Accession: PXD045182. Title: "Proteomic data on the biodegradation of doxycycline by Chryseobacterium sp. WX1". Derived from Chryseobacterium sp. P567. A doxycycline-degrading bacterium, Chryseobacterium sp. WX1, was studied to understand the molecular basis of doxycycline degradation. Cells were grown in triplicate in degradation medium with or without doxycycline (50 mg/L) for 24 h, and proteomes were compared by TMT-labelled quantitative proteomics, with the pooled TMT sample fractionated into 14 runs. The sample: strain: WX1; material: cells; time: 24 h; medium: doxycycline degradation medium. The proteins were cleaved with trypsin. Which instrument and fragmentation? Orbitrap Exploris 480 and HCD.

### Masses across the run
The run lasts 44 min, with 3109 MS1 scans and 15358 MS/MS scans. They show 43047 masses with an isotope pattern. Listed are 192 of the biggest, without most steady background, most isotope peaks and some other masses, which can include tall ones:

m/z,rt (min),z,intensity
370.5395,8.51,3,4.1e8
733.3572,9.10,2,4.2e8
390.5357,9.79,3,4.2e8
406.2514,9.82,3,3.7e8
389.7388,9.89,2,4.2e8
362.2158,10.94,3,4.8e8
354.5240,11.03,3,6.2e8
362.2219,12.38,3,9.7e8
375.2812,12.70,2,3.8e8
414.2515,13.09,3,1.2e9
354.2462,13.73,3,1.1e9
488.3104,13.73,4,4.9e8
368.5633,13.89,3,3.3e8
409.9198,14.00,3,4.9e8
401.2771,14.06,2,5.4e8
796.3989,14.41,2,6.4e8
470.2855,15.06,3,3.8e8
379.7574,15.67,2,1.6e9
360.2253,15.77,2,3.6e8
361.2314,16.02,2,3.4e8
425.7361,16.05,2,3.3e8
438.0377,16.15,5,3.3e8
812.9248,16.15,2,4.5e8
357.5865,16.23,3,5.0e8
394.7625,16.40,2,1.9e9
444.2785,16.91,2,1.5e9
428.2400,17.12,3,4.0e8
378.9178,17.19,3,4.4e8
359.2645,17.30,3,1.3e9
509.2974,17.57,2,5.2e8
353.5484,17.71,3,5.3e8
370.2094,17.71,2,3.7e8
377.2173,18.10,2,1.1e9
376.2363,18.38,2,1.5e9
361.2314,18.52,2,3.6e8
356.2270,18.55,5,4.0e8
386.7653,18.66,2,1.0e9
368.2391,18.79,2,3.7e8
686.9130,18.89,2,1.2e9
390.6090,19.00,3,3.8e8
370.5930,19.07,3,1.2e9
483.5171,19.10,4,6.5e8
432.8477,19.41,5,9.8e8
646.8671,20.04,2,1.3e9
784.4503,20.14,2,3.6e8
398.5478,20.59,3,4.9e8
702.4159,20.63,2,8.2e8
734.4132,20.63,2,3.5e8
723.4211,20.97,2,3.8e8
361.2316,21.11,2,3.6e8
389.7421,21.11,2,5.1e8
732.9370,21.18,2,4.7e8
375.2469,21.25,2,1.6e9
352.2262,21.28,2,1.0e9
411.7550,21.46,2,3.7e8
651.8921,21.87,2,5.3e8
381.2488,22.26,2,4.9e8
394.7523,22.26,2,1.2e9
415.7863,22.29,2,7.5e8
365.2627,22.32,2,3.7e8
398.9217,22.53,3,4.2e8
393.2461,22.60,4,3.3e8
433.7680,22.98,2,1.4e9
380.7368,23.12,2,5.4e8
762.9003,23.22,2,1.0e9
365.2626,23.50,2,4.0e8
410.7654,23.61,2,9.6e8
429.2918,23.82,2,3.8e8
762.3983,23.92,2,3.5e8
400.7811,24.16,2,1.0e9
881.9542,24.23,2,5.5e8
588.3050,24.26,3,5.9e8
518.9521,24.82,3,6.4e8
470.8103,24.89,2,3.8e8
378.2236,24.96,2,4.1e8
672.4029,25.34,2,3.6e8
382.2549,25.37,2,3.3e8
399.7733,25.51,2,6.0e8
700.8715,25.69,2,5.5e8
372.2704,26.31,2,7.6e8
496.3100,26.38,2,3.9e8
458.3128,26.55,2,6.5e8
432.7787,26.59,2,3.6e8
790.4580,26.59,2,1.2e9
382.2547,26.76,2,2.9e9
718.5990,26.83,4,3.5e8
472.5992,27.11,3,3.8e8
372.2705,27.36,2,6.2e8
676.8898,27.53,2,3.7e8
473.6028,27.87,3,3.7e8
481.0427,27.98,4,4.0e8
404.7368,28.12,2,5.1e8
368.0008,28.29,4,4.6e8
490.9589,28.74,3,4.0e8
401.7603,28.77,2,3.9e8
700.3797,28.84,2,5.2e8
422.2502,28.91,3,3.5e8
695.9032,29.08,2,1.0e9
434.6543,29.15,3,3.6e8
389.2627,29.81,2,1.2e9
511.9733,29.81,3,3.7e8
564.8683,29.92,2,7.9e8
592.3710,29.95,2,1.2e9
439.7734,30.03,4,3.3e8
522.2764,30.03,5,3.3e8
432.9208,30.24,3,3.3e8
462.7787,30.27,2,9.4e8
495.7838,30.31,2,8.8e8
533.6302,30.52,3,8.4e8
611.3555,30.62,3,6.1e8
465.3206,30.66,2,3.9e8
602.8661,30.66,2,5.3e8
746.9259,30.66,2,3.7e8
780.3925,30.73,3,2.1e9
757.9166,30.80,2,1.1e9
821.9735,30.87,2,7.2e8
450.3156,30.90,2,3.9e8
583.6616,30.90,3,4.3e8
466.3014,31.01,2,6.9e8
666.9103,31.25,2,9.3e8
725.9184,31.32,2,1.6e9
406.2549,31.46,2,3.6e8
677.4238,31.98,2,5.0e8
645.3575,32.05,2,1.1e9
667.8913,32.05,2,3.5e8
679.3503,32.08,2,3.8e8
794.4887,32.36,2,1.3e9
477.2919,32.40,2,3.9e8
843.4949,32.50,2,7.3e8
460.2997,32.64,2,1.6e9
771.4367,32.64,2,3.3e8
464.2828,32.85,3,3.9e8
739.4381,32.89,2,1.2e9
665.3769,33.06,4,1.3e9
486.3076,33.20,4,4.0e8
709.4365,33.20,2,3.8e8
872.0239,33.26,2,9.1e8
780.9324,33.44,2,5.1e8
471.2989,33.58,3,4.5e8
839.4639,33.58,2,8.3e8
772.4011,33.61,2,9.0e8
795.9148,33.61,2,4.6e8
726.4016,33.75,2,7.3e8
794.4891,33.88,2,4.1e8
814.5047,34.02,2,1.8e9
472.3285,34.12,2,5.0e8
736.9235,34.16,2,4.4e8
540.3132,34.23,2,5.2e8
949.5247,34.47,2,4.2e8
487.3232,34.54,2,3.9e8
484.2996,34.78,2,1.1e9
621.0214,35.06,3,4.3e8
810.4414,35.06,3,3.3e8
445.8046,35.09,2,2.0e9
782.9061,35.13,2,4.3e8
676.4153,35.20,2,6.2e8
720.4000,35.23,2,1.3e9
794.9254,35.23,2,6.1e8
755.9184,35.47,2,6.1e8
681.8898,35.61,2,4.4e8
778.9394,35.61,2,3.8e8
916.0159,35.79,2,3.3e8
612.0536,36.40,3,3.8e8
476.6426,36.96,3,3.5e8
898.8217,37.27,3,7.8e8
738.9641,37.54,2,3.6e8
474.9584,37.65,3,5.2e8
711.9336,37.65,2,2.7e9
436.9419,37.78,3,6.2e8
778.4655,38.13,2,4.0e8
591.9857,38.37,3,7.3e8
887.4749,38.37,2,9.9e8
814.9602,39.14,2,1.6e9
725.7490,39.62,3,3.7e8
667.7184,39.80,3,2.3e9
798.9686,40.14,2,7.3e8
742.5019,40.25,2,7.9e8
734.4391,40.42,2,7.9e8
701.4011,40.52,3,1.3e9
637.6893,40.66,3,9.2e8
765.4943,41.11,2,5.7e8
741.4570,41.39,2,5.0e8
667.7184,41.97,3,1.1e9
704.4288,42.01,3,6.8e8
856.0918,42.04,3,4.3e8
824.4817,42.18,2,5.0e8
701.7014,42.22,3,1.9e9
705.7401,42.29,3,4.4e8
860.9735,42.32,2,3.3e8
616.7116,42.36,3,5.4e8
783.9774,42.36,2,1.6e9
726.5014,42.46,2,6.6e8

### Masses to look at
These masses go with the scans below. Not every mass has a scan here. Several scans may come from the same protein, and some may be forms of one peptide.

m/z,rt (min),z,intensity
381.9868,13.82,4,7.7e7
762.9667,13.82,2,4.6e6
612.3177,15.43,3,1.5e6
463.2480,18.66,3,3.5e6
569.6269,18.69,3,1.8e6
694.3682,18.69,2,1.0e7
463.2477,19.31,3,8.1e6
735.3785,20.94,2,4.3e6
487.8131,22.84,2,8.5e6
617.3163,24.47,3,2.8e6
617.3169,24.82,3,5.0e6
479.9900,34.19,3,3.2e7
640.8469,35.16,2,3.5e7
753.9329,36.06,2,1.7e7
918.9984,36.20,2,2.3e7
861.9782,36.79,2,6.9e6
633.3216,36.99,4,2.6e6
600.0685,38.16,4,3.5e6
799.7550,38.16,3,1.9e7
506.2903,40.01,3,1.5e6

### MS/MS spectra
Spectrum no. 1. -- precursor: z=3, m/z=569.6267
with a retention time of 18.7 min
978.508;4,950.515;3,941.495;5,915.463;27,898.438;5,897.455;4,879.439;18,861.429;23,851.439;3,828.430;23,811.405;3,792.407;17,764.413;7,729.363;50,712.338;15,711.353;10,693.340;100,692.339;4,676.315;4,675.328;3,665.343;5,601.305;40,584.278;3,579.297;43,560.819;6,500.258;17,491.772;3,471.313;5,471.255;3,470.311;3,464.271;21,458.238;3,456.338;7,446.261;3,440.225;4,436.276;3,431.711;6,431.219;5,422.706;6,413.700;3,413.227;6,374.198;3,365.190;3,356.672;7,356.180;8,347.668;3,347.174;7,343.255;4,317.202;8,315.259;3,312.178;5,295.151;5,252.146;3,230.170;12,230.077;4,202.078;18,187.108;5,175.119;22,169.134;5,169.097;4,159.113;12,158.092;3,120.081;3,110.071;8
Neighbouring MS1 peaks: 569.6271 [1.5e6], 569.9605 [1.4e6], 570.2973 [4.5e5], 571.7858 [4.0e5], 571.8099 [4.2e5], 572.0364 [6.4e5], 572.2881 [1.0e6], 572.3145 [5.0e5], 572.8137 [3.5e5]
Fragment assignments: imm. H = 110.071; imm. F = 120.081; y1-NH3 = 158.092; int. VS-CO = 159.113; int. VS-H2O = 169.097; y1 = 175.119; int. VS = 187.108; int. N(+0.98)N = 230.077; intact tag = 230.170; y2-NH3 = 295.151; y2 = 312.178; b1 = 317.202; y6-H2O++ = 356.180; y6-NH3++ = 356.672; y3 = 413.227; a2 = 436.276; b2-H2O = 446.261; y8++ = 458.238; b2 = 464.271; y4 = 500.258; b3 = 579.297; y5-NH3 = 584.278; y5 = 601.305; a4 = 665.343; b4-H2O = 675.328; b4-NH3 = 676.315; b4 = 693.340; y6-H2O = 711.353; y6-NH3 = 712.338; y6 = 729.363; a5 = 764.413; b5 = 792.407; y7-NH3 = 811.405; y7 = 828.430; b6-H2O = 861.429; b6 = 879.439; y8-H2O = 897.455; y8-NH3 = 898.438; y8 = 915.463; a7 = 950.515; b7 = 978.508
Assignment: (+229.16)-SFN(+0.98)NVSVQTSTHR, 0.98
Protein: Uncharacterized protein (EU348_13115, A0A411DP17, Chryseobacterium indologenes)

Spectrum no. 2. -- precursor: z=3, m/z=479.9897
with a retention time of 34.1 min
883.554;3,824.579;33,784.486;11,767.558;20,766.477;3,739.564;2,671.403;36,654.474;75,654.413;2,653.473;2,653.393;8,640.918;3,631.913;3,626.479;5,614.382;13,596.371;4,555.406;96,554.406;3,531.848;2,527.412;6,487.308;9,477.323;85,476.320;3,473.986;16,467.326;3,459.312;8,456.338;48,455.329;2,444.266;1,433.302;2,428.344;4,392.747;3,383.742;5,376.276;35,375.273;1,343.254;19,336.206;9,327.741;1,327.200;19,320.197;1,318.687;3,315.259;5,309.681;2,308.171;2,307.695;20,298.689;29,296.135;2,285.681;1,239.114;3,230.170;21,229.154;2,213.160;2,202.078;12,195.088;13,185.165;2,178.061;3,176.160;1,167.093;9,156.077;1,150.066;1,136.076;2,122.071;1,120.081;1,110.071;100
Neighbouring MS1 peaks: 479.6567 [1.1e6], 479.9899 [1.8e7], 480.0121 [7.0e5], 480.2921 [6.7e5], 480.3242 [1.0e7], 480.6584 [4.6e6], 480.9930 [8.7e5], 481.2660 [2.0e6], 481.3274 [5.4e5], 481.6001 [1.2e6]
Fragment assignments: imm. H = 110.071; int. GH-CO = 167.093; int. IV-CO = 185.165; int. GH = 195.088; int. IV = 213.160; intact tag = 230.170; int. HT = 239.114; int. GHT = 296.135; y3-H2O++ = 298.689; y3++ = 307.695; int. LGH = 308.171; a1 = 315.259; y4-H2O++ = 327.200; y4++ = 336.206; b1 = 343.254; y1 = 376.276; y5-H2O++ = 383.742; y5++ = 392.747; a2 = 428.344; b2 = 456.338; y2-H2O = 459.312; prec-H2O+++ = 473.986; y2 = 477.323; a3 = 527.412; b8++ = 531.848; b3 = 555.406; y3-H2O = 596.371; y3 = 614.382; a4 = 626.479; y4-H2O = 653.393; b4 = 654.474; y4 = 671.403; a5 = 739.564; y5-H2O = 766.477; b5 = 767.558; y5 = 784.486; b6 = 824.579; y6 = 883.554
Assignment: (+229.16)-LIVVLGHTK(+229.16), 0.99
Protein: Carbonic anhydrase (EU348_17430, A0A411DRA7, Chryseobacterium indologenes)

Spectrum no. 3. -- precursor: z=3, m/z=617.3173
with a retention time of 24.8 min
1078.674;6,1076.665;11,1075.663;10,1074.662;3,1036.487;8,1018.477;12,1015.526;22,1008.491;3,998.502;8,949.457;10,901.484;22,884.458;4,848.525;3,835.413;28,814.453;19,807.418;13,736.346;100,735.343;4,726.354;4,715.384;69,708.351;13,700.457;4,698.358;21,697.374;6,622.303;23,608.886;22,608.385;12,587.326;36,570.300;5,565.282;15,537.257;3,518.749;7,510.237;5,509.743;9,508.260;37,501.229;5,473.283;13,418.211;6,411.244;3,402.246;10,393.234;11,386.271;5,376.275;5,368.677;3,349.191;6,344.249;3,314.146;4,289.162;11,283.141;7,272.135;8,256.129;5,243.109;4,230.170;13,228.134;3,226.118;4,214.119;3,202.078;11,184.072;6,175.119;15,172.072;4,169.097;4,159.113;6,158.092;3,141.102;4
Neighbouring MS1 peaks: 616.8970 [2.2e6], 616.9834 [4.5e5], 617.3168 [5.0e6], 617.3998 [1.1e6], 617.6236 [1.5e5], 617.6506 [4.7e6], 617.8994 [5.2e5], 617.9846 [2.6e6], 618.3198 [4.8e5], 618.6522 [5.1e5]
Fragment assignments: y1-NH3 = 158.092; int. GN = 172.072; y1 = 175.119; int. NV = 214.119; int. VQ = 228.134; intact tag = 230.170; int. QN = 243.109; y2-NH3 = 272.135; y2 = 289.162; int. QNA = 314.146; b1 = 393.234; y3 = 402.246; y4 = 473.283; b2 = 508.260; b3 = 565.282; y5-NH3 = 570.300; y5 = 587.326; b4 = 622.303; y6-NH3 = 698.358; a5 = 708.351; y6 = 715.384; b5 = 736.346; a6 = 807.418; y7 = 814.453; b6 = 835.413; y8-NH3 = 884.458; y8 = 901.484; b7 = 949.457; y9-NH3 = 998.502; a8 = 1008.491; y9 = 1015.526; b8-H2O = 1018.477; b8 = 1036.487
Assignment: (+229.16)-YN(+0.98)GGNVNSVQNALNR, 0.99
Protein: Imidazole glycerol phosphate synthase subunit HisH (hisH, A0A411DTX0, Chryseobacterium indologenes)

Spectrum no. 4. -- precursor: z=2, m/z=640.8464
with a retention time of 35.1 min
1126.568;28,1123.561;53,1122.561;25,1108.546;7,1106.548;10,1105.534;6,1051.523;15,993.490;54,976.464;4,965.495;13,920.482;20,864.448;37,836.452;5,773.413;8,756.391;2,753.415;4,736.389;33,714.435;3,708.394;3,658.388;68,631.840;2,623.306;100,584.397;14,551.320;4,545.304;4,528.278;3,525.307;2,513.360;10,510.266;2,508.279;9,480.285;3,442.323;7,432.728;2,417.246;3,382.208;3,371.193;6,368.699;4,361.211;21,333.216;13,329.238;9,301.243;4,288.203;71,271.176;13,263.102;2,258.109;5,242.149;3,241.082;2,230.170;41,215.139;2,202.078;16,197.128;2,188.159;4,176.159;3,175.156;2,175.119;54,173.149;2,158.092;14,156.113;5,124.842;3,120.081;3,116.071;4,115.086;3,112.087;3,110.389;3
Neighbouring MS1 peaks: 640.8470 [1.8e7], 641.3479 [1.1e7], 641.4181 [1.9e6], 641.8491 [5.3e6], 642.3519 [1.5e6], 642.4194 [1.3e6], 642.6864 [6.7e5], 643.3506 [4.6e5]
Fragment assignments: imm. R-NH3 = 112.087; imm. F = 120.081; y1-NH3 = 158.092; y1 = 175.119; intact tag = 230.170; int. IQ = 242.149; int. QE = 258.109; int. FD = 263.102; y2-NH3 = 271.176; y2 = 288.203; a1 = 333.216; b1 = 361.211; int. IQE = 371.193; y3 = 417.246; a2 = 480.285; b2 = 508.279; y4-NH3 = 528.278; y4 = 545.304; b3 = 623.306; prec-H2O++ = 631.840; y5 = 658.388; a4 = 708.394; b4 = 736.389; y6-NH3 = 756.391; y6 = 773.413; a5 = 836.452; b5 = 864.448; y7 = 920.482; a6 = 965.495; b6-NH3 = 976.464; b6 = 993.490
Assignment: (+229.16)-MFDIQEIR, 0.99
Protein: Cysteine desulfurase (EU348_18160, A0A411DRL3, Chryseobacterium indologenes)

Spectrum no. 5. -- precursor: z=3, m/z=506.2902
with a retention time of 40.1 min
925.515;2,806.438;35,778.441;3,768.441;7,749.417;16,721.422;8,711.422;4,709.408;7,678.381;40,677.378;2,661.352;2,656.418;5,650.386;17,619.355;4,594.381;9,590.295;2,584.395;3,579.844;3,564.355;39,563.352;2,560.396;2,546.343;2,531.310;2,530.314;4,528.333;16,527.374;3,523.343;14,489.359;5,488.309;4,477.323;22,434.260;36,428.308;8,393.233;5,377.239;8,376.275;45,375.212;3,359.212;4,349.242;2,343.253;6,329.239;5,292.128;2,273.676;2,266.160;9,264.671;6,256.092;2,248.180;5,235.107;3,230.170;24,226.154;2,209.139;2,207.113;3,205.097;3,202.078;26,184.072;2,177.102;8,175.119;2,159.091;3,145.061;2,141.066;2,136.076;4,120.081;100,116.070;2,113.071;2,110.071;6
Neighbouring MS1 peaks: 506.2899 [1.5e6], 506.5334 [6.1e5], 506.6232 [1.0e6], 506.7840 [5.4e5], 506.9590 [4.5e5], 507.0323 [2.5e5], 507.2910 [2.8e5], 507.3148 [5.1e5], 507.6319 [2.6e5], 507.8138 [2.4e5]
Fragment assignments: nothing assigned
Assignment: unidentified

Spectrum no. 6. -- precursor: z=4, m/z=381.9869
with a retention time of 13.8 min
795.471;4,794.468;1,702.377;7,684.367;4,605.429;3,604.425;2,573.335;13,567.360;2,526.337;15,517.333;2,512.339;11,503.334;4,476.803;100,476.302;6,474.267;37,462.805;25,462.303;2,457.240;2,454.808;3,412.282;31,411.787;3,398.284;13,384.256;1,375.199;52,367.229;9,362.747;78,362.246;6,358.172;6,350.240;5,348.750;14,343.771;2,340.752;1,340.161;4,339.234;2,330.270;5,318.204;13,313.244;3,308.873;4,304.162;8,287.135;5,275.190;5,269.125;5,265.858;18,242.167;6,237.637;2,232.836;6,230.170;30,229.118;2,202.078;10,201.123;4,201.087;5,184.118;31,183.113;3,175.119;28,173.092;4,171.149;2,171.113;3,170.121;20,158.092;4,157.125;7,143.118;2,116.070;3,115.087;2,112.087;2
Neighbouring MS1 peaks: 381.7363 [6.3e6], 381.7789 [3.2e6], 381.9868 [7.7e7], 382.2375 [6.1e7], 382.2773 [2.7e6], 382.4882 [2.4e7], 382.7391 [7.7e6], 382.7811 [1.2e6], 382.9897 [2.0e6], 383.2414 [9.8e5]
Fragment assignments: imm. R-NH3 = 112.087; int. VA-CO = 143.118; y1-NH3 = 158.092; int. VA = 171.113; int. AE-CO = 173.092; y1 = 175.119; b1++ = 184.118; int. AE = 201.087; int. VE-CO = 201.123; int. VE = 229.118; intact tag = 230.170; y4++ = 237.637; b2+++ = 242.167; b3+++ = 275.190; y2-NH3 = 287.135; y2 = 304.162; b4+++ = 318.204; a1 = 339.234; y3-NH3 = 358.172; b2++ = 362.747; b1 = 367.229; y3 = 375.199; b3++ = 412.282; y4-NH3 = 457.240; y4 = 474.267; b4++ = 476.803; b5-H2O++ = 517.333; b5++ = 526.337; b6-NH3++ = 567.360; y5 = 573.335; y6-H2O = 684.367; y6 = 702.377
Assignment: (+229.16)-HK(+229.16)VEVVAER, 0.99
Protein: tRNA threonylcarbamoyladenosine dehydratase (EG352_14070, A0A5R9PSU5, Chryseobacterium indologenes)

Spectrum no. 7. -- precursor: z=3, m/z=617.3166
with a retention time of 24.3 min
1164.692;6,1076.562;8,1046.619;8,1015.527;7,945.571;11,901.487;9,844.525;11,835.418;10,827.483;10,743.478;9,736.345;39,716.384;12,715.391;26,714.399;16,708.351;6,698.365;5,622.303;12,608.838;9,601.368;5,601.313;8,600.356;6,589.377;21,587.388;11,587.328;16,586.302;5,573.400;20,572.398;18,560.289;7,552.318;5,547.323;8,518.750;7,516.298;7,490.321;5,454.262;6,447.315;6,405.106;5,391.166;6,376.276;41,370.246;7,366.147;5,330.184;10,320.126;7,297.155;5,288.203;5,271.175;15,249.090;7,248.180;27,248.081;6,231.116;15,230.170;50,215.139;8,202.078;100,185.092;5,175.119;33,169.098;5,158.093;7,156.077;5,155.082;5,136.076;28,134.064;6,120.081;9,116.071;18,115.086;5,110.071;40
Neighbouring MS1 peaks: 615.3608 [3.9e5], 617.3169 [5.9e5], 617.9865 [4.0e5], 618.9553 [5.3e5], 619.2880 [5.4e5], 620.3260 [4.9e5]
The same precursor as scan 3. Shared peaks include scan 3's b4, b5, b6, y1, y5, y6, y8 and y9.
Fragment assignments: imm. Y = 136.076; y1-NH3 = 158.093; y1 = 175.119; intact tag = 230.170; y5 = 587.328; b4 = 622.303; y6-NH3 = 698.365; a5 = 708.351; y6 = 715.391; b5 = 736.345; b6 = 835.418; y8 = 901.487; y9 = 1015.527
Assignment: (+229.16)-YN(+0.98)GGNVNSVQNALNR, 0.90
Protein: Imidazole glycerol phosphate synthase subunit HisH (hisH, A0A411DTX0, Chryseobacterium indologenes)

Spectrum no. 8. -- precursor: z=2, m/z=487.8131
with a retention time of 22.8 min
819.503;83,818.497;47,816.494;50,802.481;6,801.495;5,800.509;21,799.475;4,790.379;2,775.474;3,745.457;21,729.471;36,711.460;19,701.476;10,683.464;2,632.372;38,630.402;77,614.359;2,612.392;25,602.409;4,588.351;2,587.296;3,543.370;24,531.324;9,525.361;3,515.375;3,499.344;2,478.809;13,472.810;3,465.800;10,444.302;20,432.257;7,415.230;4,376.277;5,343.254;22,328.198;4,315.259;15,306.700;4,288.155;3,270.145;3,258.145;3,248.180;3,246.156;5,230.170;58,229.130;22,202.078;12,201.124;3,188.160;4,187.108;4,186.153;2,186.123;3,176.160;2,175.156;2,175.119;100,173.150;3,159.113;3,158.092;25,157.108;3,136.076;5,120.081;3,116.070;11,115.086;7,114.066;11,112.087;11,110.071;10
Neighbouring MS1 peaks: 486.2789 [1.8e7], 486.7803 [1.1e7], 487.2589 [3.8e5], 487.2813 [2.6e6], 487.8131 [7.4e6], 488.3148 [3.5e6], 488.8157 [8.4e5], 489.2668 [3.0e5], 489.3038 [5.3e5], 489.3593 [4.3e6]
Fragment assignments: imm. R-NH3 = 112.087; y1-H2O = 157.108; y1-NH3 = 158.092; int. VS-CO = 159.113; y1 = 175.119; int. VS = 187.108; int. TV = 201.124; y2-NH3 = 229.130; intact tag = 230.170; y2 = 246.156; int. SVA = 258.145; int. TVS-H2O = 270.145; int. TVS = 288.155; a1 = 315.259; y3-NH3 = 328.198; b1 = 343.254; y4-NH3 = 415.230; y4 = 432.257; b2 = 444.302; prec-H2O++ = 478.809; a3 = 515.375; b3-H2O = 525.361; y5 = 531.324; b3 = 543.370; a4 = 602.409; b4-H2O = 612.392; y6-H2O = 614.359; b4 = 630.402; y6 = 632.372; a5 = 701.476; b5-H2O = 711.460; b5 = 729.471; b6 = 800.509
Assignment: (+229.16)-LTVSVAR, 0.99
Protein: Uncharacterized protein (AOB46_02410, A0A0N0IY65, Chryseobacterium indologenes)

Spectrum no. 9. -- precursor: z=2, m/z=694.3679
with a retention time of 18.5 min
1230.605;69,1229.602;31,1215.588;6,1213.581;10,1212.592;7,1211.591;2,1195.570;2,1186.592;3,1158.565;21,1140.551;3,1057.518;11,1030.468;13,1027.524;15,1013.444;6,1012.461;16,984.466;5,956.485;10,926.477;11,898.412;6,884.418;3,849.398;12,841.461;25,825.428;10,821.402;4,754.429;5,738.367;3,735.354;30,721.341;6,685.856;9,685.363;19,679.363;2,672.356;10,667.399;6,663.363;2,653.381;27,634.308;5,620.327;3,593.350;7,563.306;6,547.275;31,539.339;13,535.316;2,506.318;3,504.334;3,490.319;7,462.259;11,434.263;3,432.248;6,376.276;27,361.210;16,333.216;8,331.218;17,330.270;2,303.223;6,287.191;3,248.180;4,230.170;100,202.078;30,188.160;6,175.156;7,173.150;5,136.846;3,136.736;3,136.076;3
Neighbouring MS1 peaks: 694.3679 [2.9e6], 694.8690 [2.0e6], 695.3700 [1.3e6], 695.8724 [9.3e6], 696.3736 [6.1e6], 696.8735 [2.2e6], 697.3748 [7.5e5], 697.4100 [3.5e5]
Fragment assignments: imm. Y = 136.076; intact tag = 230.170; a1 = 333.216; b1 = 361.210; y1 = 376.276; a2 = 434.263; b2 = 462.259; y2 = 539.339; b4 = 634.308; y3 = 653.381; prec-H2O++ = 685.363; prec-NH3++ = 685.856; b5 = 735.354; y4 = 754.429; a6 = 821.402; b6 = 849.398; y6 = 926.477; a7 = 984.466; b7 = 1012.461; y7 = 1027.524
Assignment: (+229.16)-MTDGTNYK(+229.16), 0.85
Protein: tRNA threonylcarbamoyladenosine dehydratase (EG352_14070, A0A5R9PSU5, Chryseobacterium indologenes)

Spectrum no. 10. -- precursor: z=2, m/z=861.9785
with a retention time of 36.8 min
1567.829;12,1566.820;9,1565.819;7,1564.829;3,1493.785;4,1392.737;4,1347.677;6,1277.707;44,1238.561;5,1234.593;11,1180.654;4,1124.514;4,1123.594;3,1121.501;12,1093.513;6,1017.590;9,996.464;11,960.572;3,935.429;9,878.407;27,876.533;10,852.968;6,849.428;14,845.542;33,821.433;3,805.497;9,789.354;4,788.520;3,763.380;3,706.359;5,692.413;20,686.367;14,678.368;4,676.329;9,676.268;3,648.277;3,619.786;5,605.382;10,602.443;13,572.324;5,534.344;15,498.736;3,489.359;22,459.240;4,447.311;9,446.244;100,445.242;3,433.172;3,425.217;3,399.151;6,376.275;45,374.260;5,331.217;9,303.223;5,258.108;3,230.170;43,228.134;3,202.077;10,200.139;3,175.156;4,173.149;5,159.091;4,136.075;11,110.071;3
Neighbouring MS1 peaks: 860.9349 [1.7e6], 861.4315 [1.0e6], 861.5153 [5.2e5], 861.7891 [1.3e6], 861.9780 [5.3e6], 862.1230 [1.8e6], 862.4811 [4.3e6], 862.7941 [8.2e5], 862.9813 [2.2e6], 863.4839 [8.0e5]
Fragment assignments: imm. Y = 136.075; imm. W = 159.091; intact tag = 230.170; a1 = 303.223; b1 = 331.217; y1 = 376.275; int. DPYG = 433.172; b2 = 446.244; y2 = 489.359; y3 = 602.443; int. PYGDGW = 676.268; a4 = 678.368; b4 = 706.359; b5 = 763.380; y4 = 788.520; y5 = 845.542; prec-H2O++ = 852.968; b6 = 878.407; b7 = 935.429; y6 = 960.572; y7 = 1017.590; a8 = 1093.513; b8 = 1121.501; y8 = 1180.654; b9 = 1234.593; y9 = 1277.707; b10 = 1347.677; y10 = 1392.737
Assignment: (+229.16)-TDPYGDGWIIK(+229.16), 0.99
Protein: Glycine cleavage system H protein (gcvH, A0A1Z3W7W9, Chryseobacterium indologenes)

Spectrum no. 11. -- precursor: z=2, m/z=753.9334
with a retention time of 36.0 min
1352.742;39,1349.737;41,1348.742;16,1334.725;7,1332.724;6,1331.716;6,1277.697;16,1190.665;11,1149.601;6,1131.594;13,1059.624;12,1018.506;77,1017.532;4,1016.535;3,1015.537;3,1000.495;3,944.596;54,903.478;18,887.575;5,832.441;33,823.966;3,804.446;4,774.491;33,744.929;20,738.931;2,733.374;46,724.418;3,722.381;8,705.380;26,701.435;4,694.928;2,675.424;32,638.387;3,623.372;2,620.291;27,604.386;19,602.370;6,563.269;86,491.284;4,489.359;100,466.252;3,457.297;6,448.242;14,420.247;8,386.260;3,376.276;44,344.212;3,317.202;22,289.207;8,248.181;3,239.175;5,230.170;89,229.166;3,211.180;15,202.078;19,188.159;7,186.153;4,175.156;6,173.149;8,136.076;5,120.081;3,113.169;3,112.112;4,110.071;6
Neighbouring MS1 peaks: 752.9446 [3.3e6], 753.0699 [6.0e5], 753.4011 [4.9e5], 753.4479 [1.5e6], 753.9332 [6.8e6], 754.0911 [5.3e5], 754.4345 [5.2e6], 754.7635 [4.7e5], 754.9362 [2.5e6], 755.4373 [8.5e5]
Fragment assignments: intact tag = 230.170; a1 = 289.207; b1 = 317.202; y1 = 376.276; a2 = 420.247; b2 = 448.242; y2 = 489.359; b3 = 563.269; y3 = 604.386; b4 = 620.291; y4 = 675.424; a5 = 705.380; b5 = 733.374; prec-H2O++ = 744.929; y5 = 774.491; a6 = 804.446; b6 = 832.441; y6 = 887.575; b7 = 903.478; y7 = 944.596; b8-H2O = 1000.495; b8 = 1018.506; y8 = 1059.624; b9 = 1131.594; y9 = 1190.665
Assignment: (+229.16)-SMDGIVADLK(+229.16), 0.99
Protein: 2-amino-3-ketobutyrate coenzyme A ligase (kbl, A0A0N1KTB3, Chryseobacterium indologenes)

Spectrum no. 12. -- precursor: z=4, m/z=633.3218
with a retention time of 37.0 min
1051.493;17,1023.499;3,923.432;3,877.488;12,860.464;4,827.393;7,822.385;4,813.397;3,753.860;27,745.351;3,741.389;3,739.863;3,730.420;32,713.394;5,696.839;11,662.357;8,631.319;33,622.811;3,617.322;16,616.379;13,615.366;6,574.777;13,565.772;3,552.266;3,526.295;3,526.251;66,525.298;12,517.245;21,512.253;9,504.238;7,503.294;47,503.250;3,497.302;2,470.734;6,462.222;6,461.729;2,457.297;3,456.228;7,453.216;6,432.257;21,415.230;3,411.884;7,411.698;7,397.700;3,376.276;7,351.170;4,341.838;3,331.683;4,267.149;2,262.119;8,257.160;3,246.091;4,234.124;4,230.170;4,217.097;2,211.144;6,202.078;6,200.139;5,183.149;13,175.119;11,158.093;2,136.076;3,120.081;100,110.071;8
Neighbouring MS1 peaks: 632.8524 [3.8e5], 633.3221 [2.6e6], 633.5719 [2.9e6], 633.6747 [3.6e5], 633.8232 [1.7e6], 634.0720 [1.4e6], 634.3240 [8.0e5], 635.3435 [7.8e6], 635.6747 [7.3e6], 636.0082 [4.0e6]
Fragment assignments: imm. H = 110.071; imm. F = 120.081; y1-NH3 = 158.093; y1 = 175.119; int. PI-CO = 183.149; int. PI = 211.144; intact tag = 230.170; int. NF-CO = 234.124; int. MN = 246.091; y2-NH3 = 257.160; int. NF = 262.119; b4++ = 331.683; b7+++ = 351.170; b5++ = 411.698; y4-NH3 = 415.230; y4 = 432.257; b6-H2O++ = 453.216; int. PIMN = 456.228; b6++ = 462.222; a3 = 497.302; y5 = 503.294; b7-H2O++ = 517.245; b3 = 525.298; b7++ = 526.251; b8-H2O++ = 565.772; b8++ = 574.777; y6 = 616.379; b9-NH3++ = 622.811; b9++ = 631.319; b4 = 662.357; b10++ = 696.839; y7-NH3 = 713.394; y7 = 730.420; b11-NH3++ = 745.351; b11++ = 753.860; b5 = 822.385; b12++ = 827.393; y8-NH3 = 860.464; y8 = 877.488; b6 = 923.432; a7 = 1023.499; b7 = 1051.493
Assignment: (+229.16)-TGHHC(+57.02)TQPIMNFFNIAGTVR, 0.99
Protein: Cysteine desulfurase (EU348_18160, A0A411DRL3, Chryseobacterium indologenes)

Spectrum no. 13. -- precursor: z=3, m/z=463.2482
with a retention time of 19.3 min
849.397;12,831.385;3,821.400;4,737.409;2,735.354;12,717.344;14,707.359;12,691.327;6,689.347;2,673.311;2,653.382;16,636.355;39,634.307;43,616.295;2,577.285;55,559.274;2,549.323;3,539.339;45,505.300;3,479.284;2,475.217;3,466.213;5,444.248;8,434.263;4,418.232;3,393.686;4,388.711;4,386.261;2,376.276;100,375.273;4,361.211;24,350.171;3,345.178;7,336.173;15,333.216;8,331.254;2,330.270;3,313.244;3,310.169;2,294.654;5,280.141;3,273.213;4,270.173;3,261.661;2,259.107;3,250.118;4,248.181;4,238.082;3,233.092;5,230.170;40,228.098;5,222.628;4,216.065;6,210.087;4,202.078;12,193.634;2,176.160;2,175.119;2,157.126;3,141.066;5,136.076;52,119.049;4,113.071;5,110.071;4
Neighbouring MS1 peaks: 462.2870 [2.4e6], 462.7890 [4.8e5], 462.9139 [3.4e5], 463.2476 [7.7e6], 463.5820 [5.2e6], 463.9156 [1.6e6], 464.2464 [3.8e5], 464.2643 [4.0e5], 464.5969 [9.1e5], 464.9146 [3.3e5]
The same neutral mass as scan 9, in a different charge state. Recurring here: that scan's b1, b4, b5, b6, y1, y2 and y3.
Fragment assignments: imm. Y = 136.076; intact tag = 230.170; y2-NH3++ = 261.661; y2++ = 270.173; a1 = 333.216; b1 = 361.211; y1 = 376.276; a2 = 434.263; b2-H2O = 444.248; y2 = 539.339; b3-H2O = 559.274; b3 = 577.285; b4-H2O = 616.295; b4 = 634.307; y3-NH3 = 636.355; y3 = 653.382; a5 = 707.359; b5-H2O = 717.344; b5 = 735.354; y4-NH3 = 737.409; a6 = 821.400; b6-H2O = 831.385; b6 = 849.397
Assignment: (+229.16)-MTDGTNYK(+229.16), 0.90
Protein: tRNA threonylcarbamoyladenosine dehydratase (EG352_14070, A0A5R9PSU5, Chryseobacterium indologenes)

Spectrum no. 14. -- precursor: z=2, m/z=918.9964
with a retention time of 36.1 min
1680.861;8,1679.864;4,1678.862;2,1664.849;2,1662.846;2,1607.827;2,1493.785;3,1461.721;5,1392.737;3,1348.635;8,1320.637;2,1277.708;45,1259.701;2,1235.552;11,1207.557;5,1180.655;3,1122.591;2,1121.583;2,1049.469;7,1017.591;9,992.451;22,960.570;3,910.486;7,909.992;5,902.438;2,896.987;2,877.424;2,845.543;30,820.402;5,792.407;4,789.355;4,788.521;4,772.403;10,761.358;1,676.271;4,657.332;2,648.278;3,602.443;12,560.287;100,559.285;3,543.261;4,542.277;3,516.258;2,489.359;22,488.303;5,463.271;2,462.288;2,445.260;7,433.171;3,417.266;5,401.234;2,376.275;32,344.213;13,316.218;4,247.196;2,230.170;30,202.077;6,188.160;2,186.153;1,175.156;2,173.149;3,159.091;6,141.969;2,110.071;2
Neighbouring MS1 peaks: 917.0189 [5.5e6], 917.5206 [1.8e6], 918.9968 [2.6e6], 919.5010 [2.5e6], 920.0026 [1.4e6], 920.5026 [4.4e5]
Relative to scan 10, the neutral mass is about 114.04 Da heavier. Recurring here: that scan's y3, y4, y5, y6, y7, y8, y9 and y10. Moved by the same mass: scan 10's b1 to 445.260 (b2 here), b2 to 560.287 (b3 here), b4 to 820.402 (b5 here), b5 to 877.424 (b6 here), b6 to 992.451 (b7 here).
Fragment assignments: imm. W = 159.091; intact tag = 230.170; a1 = 316.218; b1 = 344.213; y1 = 376.275; a2 = 417.266; int. DPYG = 433.171; b2 = 445.260; y2 = 489.359; b3-H2O = 542.277; b3-NH3 = 543.261; b3 = 560.287; y3 = 602.443; int. PYGDGW = 676.271; y4 = 788.521; a5 = 792.407; b5 = 820.402; y5 = 845.543; b6 = 877.424; prec-H2O++ = 909.992; prec-NH3++ = 910.486; y6 = 960.570; b7 = 992.451; y7 = 1017.591; b8 = 1049.469; y8 = 1180.655; a9 = 1207.557; b9 = 1235.552; y9-H2O = 1259.701; y9 = 1277.708; a10 = 1320.637; b10 = 1348.635; y10 = 1392.737; b11 = 1461.721; y11 = 1493.785
Assignment: (+229.16)-NTDPYGDGWIIK(+229.16), 0.99
Protein: Glycine cleavage system H protein (gcvH, A0A1Z3W7W9, Chryseobacterium indologenes)

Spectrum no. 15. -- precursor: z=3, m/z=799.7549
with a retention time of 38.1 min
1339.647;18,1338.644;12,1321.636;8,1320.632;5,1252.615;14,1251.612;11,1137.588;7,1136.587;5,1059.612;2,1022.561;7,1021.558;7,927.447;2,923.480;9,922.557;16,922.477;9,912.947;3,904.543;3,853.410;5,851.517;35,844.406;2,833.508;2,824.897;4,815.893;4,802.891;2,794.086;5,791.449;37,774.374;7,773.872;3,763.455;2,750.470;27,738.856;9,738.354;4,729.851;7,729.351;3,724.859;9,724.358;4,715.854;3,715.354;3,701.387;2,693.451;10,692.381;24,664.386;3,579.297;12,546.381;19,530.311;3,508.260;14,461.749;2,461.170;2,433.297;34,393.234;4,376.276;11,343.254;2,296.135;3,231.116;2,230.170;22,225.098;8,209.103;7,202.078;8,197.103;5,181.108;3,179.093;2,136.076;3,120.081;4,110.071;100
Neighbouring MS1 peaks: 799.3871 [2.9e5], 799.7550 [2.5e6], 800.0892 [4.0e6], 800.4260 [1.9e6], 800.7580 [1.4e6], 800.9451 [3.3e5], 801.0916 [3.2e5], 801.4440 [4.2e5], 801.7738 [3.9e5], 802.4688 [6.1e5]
Fragment assignments: imm. H = 110.071; imm. F = 120.081; imm. Y = 136.076; int. HA-CO = 181.108; int. SH-CO = 197.103; int. HA = 209.103; int. SH = 225.098; intact tag = 230.170; int. VM = 231.116; int. SHA = 296.135; y1 = 376.276; b1 = 393.234; y2 = 433.297; int. MVDD = 461.170; b2 = 508.260; y8++ = 530.311; y3 = 546.381; b3 = 579.297; a4 = 664.386; b4 = 692.381; y4 = 693.451; b11-H2O++ = 729.351; b11++ = 738.354; y5 = 750.470; a5 = 763.455; b12++ = 773.872; b5 = 791.449; prec-NH3+++ = 794.086; y6-H2O = 833.508; y6 = 851.517; y7-H2O = 904.543; y7 = 922.557; b7 = 1021.558; b7 13C = 1022.561; y8 = 1059.612; b8 = 1136.587; b9 = 1251.612; b9 13C = 1252.615; b10-H2O = 1320.632; b10 = 1338.644; b10 13C = 1339.647
Assignment: (+229.16)-YDALVMVDDSHATGFIGK(+229.16), 0.99
Protein: 2-amino-3-ketobutyrate coenzyme A ligase (kbl, A0A0N1KTB3, Chryseobacterium indologenes)

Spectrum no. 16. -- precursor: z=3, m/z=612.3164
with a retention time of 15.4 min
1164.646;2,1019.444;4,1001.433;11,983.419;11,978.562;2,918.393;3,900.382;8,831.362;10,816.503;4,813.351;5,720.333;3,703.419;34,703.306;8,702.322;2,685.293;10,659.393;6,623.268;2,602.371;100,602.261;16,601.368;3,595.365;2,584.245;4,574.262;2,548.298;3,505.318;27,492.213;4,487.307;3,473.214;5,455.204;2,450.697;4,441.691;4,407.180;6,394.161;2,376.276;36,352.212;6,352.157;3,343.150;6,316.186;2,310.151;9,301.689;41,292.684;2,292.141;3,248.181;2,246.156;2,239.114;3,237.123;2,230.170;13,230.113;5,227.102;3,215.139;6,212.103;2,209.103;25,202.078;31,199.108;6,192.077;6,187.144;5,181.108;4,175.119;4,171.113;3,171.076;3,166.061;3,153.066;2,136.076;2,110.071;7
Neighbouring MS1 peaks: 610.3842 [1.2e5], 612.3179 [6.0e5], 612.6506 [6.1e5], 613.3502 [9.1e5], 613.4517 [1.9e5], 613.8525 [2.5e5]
Fragment assignments: imm. H = 110.071; imm. Y = 136.076; int. TP-CO = 171.113; a2 = 181.108; int. TI-CO = 187.144; int. TP = 199.108; b2 = 209.103; int. TQ-H2O = 212.103; int. TI = 215.139; int. PE = 227.102; int. TQ = 230.113; intact tag = 230.170; int. HT = 239.114; b3-H2O = 292.141; y3-H2O++ = 292.684; y3++ = 301.689; b3 = 310.151; int. TIT = 316.186; b6-H2O++ = 343.150; b6++ = 352.157; y4++ = 352.212; y1 = 376.276; int. TYE = 394.161; b7-H2O++ = 407.180; b8-H2O++ = 450.697; b4-H2O = 455.204; b4 = 473.214; y2-H2O = 487.307; y2 = 505.318; a5 = 574.262; b5-H2O = 584.245; b5 = 602.261; y3 = 602.371; b6-H2O = 685.293; b6 = 703.306; y4 = 703.419; b7-H2O = 813.351; y5 = 816.503; b7 = 831.362; b8-H2O = 900.382; b8 = 918.393; b9-H2O = 1001.433; b9 = 1019.444
Assignment: AHTYETQSTITPEK(+229.16), 0.99
Protein: Carbonic anhydrase (EU348_17430, A0A411DRA7, Chryseobacterium indologenes)

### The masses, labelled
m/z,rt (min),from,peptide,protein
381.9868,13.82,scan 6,(+229.16)-HK(+229.16)VEVVAER,tRNA threonylcarbamoyladenosine dehydratase (A0A5R9PSU5)
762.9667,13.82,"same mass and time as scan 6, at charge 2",(+229.16)-HK(+229.16)VEVVAER,tRNA threonylcarbamoyladenosine dehydratase (A0A5R9PSU5)
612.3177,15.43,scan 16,AHTYETQSTITPEK(+229.16),Carbonic anhydrase (A0A411DRA7)
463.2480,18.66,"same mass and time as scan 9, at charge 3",(+229.16)-MTDGTNYK(+229.16),tRNA threonylcarbamoyladenosine dehydratase (A0A5R9PSU5)
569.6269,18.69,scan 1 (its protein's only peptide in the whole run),(+229.16)-SFN(+0.98)NVSVQTSTHR,Uncharacterized protein (A0A411DP17) (rests on one peptide)
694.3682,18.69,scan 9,(+229.16)-MTDGTNYK(+229.16),tRNA threonylcarbamoyladenosine dehydratase (A0A5R9PSU5)
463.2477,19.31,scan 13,(+229.16)-MTDGTNYK(+229.16),tRNA threonylcarbamoyladenosine dehydratase (A0A5R9PSU5)
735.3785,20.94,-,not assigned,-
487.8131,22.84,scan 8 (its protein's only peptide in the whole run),(+229.16)-LTVSVAR,Uncharacterized protein (A0A0N0IY65) (rests on one peptide)
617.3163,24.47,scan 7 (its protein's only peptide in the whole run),(+229.16)-YN(+0.98)GGNVNSVQNALNR,hisH (rests on one peptide)
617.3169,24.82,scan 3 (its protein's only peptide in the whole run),(+229.16)-YN(+0.98)GGNVNSVQNALNR,hisH (rests on one peptide)
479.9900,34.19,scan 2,(+229.16)-LIVVLGHTK(+229.16),Carbonic anhydrase (A0A411DRA7)
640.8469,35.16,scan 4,(+229.16)-MFDIQEIR,Cysteine desulfurase (A0A411DRL3)
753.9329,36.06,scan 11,(+229.16)-SMDGIVADLK(+229.16),kbl
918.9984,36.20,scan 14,(+229.16)-NTDPYGDGWIIK(+229.16),gcvH
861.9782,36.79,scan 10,(+229.16)-TDPYGDGWIIK(+229.16),gcvH
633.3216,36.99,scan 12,(+229.16)-TGHHC(+57.02)TQPIMNFFNIAGTVR,Cysteine desulfurase (A0A411DRL3)
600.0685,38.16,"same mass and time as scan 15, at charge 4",(+229.16)-YDALVMVDDSHATGFIGK(+229.16),kbl
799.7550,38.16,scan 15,(+229.16)-YDALVMVDDSHATGFIGK(+229.16),kbl
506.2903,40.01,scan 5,not assigned,-

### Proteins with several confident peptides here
- Scans 2 and 16: 2 peptides of Carbonic anhydrase (EU348_17430, A0A411DRA7, Chryseobacterium indologenes). These scans cover residues 3-16 and 105-113 of its 211 residues.
- Scans 4 and 12: 2 peptides of Cysteine desulfurase (EU348_18160, A0A411DRL3, Chryseobacterium indologenes). These scans cover residues 1-8 and 360-379 of its 406 residues.
- Scans 6, 9 and 13: 2 peptides of tRNA threonylcarbamoyladenosine dehydratase (EG352_14070, A0A5R9PSU5, Chryseobacterium indologenes). These scans cover residues 77-85 and 204-211 of its 241 residues.
- Scans 10 and 14: 2 peptides of Glycine cleavage system H protein (gcvH, A0A1Z3W7W9, Chryseobacterium indologenes). These scans cover residues 91-102 of its 125 residues.
- Scans 11 and 15: 2 peptides of 2-amino-3-ketobutyrate coenzyme A ligase (kbl, A0A0N1KTB3, Chryseobacterium indologenes). These scans cover residues 185-194 and 203-220 of its 398 residues.